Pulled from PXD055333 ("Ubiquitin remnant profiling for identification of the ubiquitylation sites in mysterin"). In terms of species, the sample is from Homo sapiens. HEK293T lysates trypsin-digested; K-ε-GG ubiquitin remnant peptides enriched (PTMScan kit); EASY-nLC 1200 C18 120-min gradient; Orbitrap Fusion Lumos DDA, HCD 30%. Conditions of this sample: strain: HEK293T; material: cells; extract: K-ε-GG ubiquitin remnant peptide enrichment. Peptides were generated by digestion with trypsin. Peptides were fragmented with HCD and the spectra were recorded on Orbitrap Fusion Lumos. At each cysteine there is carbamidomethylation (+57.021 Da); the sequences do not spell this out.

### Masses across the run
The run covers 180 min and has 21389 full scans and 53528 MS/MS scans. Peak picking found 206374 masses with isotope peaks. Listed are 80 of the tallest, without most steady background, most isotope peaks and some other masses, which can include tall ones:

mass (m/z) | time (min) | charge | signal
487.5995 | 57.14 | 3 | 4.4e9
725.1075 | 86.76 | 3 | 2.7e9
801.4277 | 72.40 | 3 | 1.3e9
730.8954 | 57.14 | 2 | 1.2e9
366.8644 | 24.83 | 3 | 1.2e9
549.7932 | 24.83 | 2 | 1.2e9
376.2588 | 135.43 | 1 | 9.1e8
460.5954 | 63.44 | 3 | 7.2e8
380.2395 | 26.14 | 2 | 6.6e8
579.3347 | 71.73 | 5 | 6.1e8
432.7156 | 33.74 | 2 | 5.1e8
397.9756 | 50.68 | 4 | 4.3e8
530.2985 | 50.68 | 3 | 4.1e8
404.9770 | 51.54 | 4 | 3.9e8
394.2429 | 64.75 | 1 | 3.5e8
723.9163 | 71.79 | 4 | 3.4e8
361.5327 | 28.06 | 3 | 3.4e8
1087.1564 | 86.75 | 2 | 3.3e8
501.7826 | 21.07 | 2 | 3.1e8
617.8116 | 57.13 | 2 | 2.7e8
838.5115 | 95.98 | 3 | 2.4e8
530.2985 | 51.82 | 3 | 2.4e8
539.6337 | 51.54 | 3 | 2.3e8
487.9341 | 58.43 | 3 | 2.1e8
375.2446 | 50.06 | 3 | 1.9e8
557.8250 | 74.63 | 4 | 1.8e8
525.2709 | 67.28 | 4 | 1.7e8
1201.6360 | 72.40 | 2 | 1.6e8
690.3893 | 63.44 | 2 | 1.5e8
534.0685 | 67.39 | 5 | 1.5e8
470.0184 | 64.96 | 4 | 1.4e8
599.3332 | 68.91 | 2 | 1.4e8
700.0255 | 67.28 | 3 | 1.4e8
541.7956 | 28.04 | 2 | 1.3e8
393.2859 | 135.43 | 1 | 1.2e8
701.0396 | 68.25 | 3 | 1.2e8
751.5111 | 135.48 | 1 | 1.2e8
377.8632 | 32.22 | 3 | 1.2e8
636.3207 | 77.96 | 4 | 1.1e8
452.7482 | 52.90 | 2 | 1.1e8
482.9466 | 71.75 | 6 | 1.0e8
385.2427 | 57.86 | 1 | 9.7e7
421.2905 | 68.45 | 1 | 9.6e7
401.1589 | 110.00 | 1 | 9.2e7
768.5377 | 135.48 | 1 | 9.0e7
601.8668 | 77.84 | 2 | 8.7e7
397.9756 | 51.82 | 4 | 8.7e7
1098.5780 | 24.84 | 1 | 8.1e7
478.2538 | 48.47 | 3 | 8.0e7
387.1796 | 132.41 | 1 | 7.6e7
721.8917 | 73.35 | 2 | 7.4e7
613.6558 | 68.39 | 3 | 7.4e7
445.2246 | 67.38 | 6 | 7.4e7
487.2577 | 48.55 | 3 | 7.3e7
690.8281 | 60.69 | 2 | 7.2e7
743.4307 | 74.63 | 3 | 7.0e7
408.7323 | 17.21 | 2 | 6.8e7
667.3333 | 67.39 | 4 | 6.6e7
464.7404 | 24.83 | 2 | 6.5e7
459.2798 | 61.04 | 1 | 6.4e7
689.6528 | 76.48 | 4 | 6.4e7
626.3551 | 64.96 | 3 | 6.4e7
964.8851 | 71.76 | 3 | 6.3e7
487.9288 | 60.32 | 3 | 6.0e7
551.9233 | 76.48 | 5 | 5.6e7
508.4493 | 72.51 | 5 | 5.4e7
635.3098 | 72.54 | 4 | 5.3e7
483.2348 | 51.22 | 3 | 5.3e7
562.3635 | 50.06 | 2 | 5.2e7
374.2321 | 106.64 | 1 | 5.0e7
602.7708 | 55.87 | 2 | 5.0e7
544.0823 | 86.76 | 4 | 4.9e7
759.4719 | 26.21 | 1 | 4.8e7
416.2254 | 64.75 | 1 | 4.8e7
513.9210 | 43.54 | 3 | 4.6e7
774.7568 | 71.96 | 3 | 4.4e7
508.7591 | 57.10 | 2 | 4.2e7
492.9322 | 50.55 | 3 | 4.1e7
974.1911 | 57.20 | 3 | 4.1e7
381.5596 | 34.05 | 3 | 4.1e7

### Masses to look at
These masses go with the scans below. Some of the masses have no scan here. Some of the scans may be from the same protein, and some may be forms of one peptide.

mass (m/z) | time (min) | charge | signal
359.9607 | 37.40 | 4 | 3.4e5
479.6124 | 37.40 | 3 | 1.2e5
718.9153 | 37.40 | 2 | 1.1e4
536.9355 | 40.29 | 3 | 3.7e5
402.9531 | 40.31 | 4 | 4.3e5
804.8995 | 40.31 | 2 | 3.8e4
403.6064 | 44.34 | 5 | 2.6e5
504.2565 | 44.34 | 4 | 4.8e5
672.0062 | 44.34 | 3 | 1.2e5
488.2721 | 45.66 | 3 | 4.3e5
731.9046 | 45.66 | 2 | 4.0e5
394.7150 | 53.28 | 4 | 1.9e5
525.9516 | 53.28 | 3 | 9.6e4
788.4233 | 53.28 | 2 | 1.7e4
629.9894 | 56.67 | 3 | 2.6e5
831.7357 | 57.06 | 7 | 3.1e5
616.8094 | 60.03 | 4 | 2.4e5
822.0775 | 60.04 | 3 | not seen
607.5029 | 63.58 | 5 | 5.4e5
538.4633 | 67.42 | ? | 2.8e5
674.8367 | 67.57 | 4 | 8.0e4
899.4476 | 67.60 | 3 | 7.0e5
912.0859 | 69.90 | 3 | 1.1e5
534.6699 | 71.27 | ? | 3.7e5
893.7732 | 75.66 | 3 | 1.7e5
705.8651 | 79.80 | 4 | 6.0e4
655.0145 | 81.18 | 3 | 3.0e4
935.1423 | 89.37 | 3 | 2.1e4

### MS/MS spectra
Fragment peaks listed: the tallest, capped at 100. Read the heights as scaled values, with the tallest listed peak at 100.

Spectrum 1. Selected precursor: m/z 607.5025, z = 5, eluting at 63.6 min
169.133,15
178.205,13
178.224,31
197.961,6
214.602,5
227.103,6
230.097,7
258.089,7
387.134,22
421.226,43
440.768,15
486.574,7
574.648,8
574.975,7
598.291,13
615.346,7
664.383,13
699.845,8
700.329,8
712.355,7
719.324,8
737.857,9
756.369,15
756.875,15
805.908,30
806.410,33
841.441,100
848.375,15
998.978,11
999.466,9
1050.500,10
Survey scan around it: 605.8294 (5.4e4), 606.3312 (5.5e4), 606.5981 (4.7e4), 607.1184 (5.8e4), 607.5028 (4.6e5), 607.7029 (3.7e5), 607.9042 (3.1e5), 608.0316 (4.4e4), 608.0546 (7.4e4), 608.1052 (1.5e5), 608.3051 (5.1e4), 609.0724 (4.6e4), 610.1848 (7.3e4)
Peptide call: AKDTSSEEVNLSHIVPCEPVPEEK[GG]PK 0.70; else AKDTSSEEVNLSHIVPCEPVPEEKPK[GG] 0.15
Positional isomers that this scan does not fully resolve.
Explained peaks, taking the likeliest candidate: 227.103: internal-EP, 387.134: internal-PCE, 421.226: y6++, 598.291: internal-PEEK[GG], 615.346: y4, 712.355: y11++, 719.324: b7, 756.369: b14++, 756.875: b14++ 13C, 805.908: b15++, 806.410: b15++ 13C, 841.441: y6, 848.375: b8, 998.978: b18++

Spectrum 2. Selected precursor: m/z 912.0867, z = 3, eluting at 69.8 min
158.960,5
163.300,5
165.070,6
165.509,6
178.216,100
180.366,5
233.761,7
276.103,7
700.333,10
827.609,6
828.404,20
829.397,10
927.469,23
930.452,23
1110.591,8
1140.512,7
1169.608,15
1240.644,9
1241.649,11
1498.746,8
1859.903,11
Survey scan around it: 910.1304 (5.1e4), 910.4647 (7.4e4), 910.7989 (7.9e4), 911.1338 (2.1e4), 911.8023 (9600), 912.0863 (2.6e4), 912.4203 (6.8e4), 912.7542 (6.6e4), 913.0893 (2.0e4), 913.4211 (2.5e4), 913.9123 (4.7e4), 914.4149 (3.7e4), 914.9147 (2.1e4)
Peptide call: M[Oxidation]QNNEELPTYEEAK[GG]VQSQYFR 0.90
Explained peaks: 276.103: b2, 700.333: y5, 828.404: y6, 927.469: y7, 930.452: y14++, 1169.608: y8, 1240.644: y9, 1241.649: y9 13C, 1498.746: y11, 1859.903: y14

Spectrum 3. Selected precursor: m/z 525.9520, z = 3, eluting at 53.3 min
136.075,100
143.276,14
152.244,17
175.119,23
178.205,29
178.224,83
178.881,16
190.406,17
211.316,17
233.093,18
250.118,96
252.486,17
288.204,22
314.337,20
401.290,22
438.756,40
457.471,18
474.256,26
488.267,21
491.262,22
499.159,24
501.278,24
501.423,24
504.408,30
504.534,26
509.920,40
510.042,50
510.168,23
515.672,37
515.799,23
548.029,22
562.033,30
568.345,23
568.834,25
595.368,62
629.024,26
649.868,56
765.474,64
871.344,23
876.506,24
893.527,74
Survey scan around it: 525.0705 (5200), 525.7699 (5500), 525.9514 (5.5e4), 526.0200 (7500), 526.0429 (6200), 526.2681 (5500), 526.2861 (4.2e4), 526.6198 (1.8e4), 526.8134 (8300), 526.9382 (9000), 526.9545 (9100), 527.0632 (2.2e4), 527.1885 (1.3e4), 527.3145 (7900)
Peptide call: NYYK[GG]QGIGHLLR 0.99
Explained peaks: 136.075: immonium Y, 175.119: y1, 250.118: a2, 288.204: y2, 401.290: y3, 438.756: y8-NH3++, 568.345: y9++, 595.368: y5, 649.868: y10++, 765.474: y7, 876.506: y8-NH3, 893.527: y8

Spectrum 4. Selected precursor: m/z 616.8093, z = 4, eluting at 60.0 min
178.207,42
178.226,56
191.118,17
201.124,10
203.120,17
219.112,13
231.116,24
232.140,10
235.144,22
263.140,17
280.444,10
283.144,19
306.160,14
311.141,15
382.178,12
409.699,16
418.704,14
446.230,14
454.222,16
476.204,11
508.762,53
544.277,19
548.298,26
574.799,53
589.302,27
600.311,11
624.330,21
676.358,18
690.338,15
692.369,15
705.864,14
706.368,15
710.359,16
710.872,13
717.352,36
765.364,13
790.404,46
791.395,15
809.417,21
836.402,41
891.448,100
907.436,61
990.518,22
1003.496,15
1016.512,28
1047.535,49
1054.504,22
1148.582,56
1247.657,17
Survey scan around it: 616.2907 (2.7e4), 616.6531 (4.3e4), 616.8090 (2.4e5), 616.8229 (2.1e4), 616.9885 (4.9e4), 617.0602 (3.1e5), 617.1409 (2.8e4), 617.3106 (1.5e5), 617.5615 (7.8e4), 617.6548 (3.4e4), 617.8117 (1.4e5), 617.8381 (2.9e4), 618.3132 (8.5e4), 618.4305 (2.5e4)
Peptide call: GQQHASVGAAFYVTGVTNQK[GG]MR 0.99
Explained peaks: 191.118: internal-AF-CO, 201.124: internal-VT, 219.112: internal-AF, 235.144: internal-YV-CO, 263.140: internal-YV, 283.144: internal-FY-CO, 306.160: y2, 311.141: internal-FY, 382.178: internal-AFY, 409.699: b9-H2O++, 418.704: b9++, 446.230: y6++, 454.222: b10++, 548.298: y3, 574.799: y9++, 624.330: y10++, 676.358: y4, 690.338: b7-H2O, 705.864: y11++, 706.368: y11++ 13C, 765.364: b8, 790.404: y5, 836.402: b9, 891.448: y6, 907.436: b10, 990.518: y7, 1047.535: y8, 1054.504: b11, 1148.582: y9, 1247.657: y10

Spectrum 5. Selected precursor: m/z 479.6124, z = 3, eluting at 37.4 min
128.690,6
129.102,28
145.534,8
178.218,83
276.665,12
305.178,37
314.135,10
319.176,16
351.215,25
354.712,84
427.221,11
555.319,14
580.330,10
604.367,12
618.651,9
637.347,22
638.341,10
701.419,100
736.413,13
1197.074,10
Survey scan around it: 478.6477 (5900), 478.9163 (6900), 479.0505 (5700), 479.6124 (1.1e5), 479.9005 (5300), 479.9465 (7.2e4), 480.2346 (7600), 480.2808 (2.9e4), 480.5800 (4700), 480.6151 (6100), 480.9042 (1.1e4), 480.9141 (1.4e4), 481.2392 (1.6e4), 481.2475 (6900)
Peptide call: HGSK[GG]LVPESLKK 0.90
Explained peaks: 129.102: y1-H2O, 314.135: internal-PES, 319.176: b5++, 351.215: y6++, 427.221: internal-PESL, 555.319: internal-PESLK, 604.367: y5, 637.347: b5, 701.419: y6, 736.413: b6

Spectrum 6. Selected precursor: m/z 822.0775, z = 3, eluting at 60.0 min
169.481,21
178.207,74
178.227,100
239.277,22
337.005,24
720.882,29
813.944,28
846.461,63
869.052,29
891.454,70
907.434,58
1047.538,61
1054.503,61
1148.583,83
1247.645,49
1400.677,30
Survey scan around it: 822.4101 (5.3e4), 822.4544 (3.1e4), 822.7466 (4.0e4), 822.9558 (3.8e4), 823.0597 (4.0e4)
The same neutral mass as scan 4, at another charge and at about the same time. The peaks in common include scan 4's b10, b11, y6, y8, y9 and y10.
Peptide call: GQQHASVGAAFYVTGVTNQK[GG]MR 0.90
Explained peaks: 891.454: y6, 907.434: b10, 1047.538: y8, 1054.503: b11, 1148.583: y9, 1247.645: y10, 1400.677: b14-NH3

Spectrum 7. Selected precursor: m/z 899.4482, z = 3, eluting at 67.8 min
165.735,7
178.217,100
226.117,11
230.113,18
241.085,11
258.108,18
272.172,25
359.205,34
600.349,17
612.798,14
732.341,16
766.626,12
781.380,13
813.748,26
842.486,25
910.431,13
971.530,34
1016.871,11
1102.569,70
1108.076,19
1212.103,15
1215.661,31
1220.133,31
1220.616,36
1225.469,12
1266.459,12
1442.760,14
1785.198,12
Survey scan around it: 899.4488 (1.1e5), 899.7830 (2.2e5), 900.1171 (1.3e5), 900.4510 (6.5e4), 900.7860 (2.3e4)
Peptide call: QEPQGQEIQSENLIMEK[GG]QLSPR 0.90
Explained peaks: 226.117: internal-PQ, 230.113: a2, 241.085: b2-NH3, 258.108: b2, 272.172: y2, 359.205: y3, 600.349: y5, 813.748: y20+++, 842.486: y6, 910.431: b8, 971.530: y7, 1102.569: y8, 1215.661: y9, 1220.133: y20++

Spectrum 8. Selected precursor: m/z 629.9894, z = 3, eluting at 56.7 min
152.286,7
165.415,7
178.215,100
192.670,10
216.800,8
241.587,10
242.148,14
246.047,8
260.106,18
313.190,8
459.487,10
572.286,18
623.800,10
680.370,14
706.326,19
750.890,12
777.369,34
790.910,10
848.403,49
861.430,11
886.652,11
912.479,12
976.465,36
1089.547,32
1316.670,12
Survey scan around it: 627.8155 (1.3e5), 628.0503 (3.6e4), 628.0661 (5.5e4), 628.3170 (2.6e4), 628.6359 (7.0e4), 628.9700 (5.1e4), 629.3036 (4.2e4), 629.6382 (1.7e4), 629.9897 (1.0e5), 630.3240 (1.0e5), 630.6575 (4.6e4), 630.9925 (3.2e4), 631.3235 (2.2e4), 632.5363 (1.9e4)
Peptide call: MQQALVQLQAACEK[GG]R 0.99
Explained peaks: 242.148: internal-QL, 260.106: b2, 572.286: b5, 706.326: y4, 750.890: y12++, 777.369: y5, 848.403: y6, 976.465: y7, 1089.547: y8, 1316.670: y10

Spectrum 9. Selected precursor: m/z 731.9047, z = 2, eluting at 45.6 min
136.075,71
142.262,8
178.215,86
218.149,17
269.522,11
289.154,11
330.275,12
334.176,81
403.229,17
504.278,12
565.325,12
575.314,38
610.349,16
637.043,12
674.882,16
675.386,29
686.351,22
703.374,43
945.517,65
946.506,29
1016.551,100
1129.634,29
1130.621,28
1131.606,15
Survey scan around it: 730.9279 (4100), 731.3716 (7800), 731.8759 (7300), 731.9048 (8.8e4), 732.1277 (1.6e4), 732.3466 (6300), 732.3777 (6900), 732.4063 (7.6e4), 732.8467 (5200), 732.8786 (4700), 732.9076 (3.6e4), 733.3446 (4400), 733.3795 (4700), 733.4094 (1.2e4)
Peptide call: GLYIAK[GG]QATGGAAK 0.99
Explained peaks: 136.075: immonium Y, 218.149: y2, 334.176: b3, 403.229: y5, 504.278: y6, 565.325: y11++, 575.314: y7, 686.351: y8-NH3, 703.374: y8, 945.517: y9, 1016.551: y10, 1129.634: y11

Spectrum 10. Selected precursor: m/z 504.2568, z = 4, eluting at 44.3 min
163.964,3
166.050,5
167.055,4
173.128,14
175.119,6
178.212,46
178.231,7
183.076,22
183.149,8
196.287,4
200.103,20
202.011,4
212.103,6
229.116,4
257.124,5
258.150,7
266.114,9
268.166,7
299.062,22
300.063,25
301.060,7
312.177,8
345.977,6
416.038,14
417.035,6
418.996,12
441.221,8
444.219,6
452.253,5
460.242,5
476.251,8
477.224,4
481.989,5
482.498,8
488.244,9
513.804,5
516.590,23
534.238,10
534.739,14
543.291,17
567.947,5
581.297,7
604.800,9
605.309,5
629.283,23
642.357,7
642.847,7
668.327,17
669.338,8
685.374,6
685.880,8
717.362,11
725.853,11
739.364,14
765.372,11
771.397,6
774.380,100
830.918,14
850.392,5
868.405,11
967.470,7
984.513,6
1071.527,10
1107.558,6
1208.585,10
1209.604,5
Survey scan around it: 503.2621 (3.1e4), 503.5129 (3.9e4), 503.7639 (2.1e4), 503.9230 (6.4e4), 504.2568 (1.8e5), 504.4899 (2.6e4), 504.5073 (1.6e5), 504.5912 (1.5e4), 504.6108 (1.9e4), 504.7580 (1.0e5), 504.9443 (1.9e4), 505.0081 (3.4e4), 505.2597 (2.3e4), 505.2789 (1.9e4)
Peptide call: AQGPLPNQHSLK[GG]GMEHR 0.99
Explained peaks: 175.119: y1, 183.076: b2-NH3, 200.103: b2, 257.124: b3, 268.166: internal-GPL, 312.177: y2, 441.221: y3, 516.590: y12+++, 604.800: y9++, 629.283: y5, 725.853: y11++, 765.372: y12-H2O++, 774.380: y12++, 830.918: y13++, 967.470: y7-NH3, 984.513: y7, 1071.527: y8, 1208.585: y9

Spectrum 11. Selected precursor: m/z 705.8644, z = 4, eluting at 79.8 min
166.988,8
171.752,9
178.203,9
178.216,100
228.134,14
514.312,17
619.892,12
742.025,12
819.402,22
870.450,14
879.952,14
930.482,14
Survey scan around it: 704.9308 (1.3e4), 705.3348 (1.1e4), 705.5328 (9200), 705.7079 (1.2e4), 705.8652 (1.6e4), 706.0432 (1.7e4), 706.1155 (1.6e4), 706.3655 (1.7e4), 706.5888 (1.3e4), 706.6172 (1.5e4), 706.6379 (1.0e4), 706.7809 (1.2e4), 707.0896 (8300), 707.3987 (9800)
Peptide call: QVYVDKVEK[GG]MQQALVQLQAACEK 0.35; else QVYVDK[GG]VEKMQQALVQLQAACEK 0.25
Positional isomers that this scan does not fully resolve.
Explained peaks, taking the likeliest candidate: 228.134: b2, 819.402: y7, 930.482: y15++

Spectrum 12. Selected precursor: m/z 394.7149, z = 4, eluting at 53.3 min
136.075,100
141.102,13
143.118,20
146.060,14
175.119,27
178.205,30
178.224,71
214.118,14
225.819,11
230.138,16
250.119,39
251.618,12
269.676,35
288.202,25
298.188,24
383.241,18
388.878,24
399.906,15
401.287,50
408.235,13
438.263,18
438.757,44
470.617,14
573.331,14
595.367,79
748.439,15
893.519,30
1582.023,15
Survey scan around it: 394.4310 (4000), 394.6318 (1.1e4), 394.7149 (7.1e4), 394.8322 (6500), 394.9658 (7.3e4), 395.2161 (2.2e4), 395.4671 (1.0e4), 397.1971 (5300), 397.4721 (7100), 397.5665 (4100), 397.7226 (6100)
The same neutral mass as scan 3, at another charge and at about the same time. The peaks in common include that scan's y1, y2, y3, y5 and y8.
Peptide call: NYYK[GG]QGIGHLLR 0.99
Explained peaks: 136.075: immonium Y, 175.119: y1, 250.119: a2, 269.676: y4++, 288.202: y2, 298.188: y5++, 383.241: y7++, 401.287: y3, 438.757: y8-NH3++, 595.367: y5, 748.439: y7-NH3, 893.519: y8

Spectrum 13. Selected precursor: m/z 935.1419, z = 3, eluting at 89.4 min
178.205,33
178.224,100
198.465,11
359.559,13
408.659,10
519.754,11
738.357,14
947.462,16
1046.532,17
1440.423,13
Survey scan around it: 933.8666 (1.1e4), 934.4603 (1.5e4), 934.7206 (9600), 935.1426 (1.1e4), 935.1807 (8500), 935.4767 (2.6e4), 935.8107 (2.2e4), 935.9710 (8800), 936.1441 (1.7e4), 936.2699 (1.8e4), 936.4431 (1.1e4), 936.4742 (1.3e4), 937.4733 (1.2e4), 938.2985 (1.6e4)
Peptide call: [Gln->pyro-Glu]-QVYVDK[GG]VEKMQQALVQLQAACEK 0.30; else [Gln->pyro-Glu]-QVYVDKVEK[GG]MQQALVQLQAACEK 0.30
Positional isomers that this scan does not fully resolve.
Explained peaks, taking the likeliest candidate: 947.462: y8, 1046.532: y9

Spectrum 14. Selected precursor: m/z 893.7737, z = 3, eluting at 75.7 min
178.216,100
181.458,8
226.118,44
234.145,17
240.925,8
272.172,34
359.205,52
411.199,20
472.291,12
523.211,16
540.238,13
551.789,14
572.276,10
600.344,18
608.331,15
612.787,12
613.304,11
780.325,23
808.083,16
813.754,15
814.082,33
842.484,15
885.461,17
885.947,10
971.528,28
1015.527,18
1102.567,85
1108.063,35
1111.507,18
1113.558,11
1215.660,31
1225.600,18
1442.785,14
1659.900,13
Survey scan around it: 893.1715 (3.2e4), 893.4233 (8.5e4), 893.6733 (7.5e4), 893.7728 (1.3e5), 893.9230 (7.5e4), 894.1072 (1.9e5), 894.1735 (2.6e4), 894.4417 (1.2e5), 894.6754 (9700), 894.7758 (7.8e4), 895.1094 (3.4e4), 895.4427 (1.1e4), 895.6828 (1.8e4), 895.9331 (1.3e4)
Against scan 7, this peptide measures about 17.02 Da lighter. Recurring here: scan 7's y2, y3, y5, y6, y7, y8, y9 and y20+++.
Peptide call: [Gln->pyro-Glu]-QEPQGQEIQSENLIMEK[GG]QLSPR 0.99
Explained peaks: 226.118: internal-PQ, 272.172: y2, 359.205: y3, 411.199: internal-PQGQ, 472.291: y4, 523.211: b5, 551.789: y8++, 600.344: y5, 608.331: y9++, 780.325: b7, 813.754: y20+++, 814.082: y20+++ 13C, 842.484: y6, 885.461: y14-NH3++, 971.528: y7, 1102.567: y8, 1215.660: y9, 1442.785: y11

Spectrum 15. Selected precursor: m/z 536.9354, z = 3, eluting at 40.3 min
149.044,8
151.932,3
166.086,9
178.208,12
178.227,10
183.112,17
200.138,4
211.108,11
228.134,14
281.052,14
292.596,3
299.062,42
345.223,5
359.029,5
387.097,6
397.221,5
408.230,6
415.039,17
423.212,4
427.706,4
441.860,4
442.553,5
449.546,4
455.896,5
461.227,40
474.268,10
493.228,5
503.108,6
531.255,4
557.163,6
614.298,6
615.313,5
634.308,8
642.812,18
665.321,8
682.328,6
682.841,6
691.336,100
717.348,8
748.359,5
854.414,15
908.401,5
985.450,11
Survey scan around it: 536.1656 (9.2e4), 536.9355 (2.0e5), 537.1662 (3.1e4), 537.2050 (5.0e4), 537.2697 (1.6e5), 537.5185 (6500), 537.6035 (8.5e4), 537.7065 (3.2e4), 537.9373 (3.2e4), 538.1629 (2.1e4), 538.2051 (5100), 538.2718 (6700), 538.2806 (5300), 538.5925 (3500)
Peptide call: LNPGK[GG]MHQDEGLR 0.99
Explained peaks: 200.138: a2, 211.108: b2-NH3, 228.134: b2, 345.223: y3, 397.221: internal-PGK[GG], 427.706: y7++, 461.227: y11+++, 474.268: y4, 493.228: y8++, 531.255: precursor-NH3+++, 614.298: y9++, 634.308: y10-NH3++, 642.812: y10++, 665.321: internal-PGK[GG]MH, 682.328: y11-H2O++, 691.336: y11++, 717.348: y6, 748.359: y12++, 854.414: y7, 985.450: y8

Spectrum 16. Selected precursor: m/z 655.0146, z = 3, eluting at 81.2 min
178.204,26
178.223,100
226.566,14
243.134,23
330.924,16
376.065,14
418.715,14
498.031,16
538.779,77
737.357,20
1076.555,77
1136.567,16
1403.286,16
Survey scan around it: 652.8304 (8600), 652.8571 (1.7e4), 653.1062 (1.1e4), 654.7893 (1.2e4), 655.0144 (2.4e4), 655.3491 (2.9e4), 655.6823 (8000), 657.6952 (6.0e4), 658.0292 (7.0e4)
Peptide call: IELFADVVPK[GG]TAENFR 0.60
Explained peaks: 243.134: b2, 538.779: y8++, 737.357: y6, 1076.555: y8

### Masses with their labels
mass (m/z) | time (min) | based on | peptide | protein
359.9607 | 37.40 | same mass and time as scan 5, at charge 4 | HGSK[GG]LVPESLKK | SPART
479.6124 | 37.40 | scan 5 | HGSK[GG]LVPESLKK | SPART
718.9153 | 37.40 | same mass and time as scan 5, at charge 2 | HGSK[GG]LVPESLKK | SPART
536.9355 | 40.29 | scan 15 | LNPGK[GG]MHQDEGLR | AMOT
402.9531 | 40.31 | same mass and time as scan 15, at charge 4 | LNPGK[GG]MHQDEGLR | AMOT
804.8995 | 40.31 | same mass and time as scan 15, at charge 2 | LNPGK[GG]MHQDEGLR | AMOT
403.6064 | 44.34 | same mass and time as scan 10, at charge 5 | AQGPLPNQHSLK[GG]GMEHR | AMOT
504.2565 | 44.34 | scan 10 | AQGPLPNQHSLK[GG]GMEHR | AMOT
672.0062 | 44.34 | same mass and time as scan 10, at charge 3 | AQGPLPNQHSLK[GG]GMEHR | AMOT
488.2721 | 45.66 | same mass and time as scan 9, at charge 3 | GLYIAK[GG]QATGGAAK | SPART
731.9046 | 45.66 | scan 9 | GLYIAK[GG]QATGGAAK | SPART
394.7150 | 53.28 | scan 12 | NYYK[GG]QGIGHLLR | SPART
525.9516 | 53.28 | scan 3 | NYYK[GG]QGIGHLLR | SPART
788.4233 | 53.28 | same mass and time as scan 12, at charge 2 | NYYK[GG]QGIGHLLR | SPART
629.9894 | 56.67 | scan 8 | MQQALVQLQAACEK[GG]R | AMOT
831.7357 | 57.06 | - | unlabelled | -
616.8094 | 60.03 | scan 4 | GQQHASVGAAFYVTGVTNQK[GG]MR | AMOT
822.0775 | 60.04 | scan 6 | GQQHASVGAAFYVTGVTNQK[GG]MR | AMOT
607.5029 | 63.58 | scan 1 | AKDTSSEEVNLSHIVPCEPVPEEK[GG]PK (site uncertain) | SPART
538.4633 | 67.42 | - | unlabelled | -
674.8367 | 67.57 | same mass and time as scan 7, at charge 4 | QEPQGQEIQSENLIMEK[GG]QLSPR | AMOT
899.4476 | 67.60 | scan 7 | QEPQGQEIQSENLIMEK[GG]QLSPR | AMOT
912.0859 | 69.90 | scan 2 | M[Oxidation]QNNEELPTYEEAK[GG]VQSQYFR | AMOT
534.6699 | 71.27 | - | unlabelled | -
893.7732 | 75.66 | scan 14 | [Gln->pyro-Glu]-QEPQGQEIQSENLIMEK[GG]QLSPR | AMOT
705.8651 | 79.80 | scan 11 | QVYVDKVEK[GG]MQQALVQLQAACEK (only a guess) | AMOT, if the peptide is right
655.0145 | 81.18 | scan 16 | IELFADVVPK[GG]TAENFR (uncertain) | PPIH, if the peptide is right
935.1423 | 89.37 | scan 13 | [Gln->pyro-Glu]-QVYVDK[GG]VEKMQQALVQLQAACEK (only a guess) | AMOT, if the peptide is right

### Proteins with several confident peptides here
- Scans 1, 3, 5, 9 and 12: 4 peptides of Spartin (SPART, Q8N0X7). These scans cover residues 44-55, 389-414, 476-489 and 516-527 of its 666 residues.
- Scans 2, 4, 6, 7, 8, 10, 14 and 15: 6 peptides of Angiomotin (AMOT, Q4VCS5). These scans cover residues 78-142, 152-164, 220-236 and 606-620 of its 1084 residues. Scans 11 and 13 may belong here too.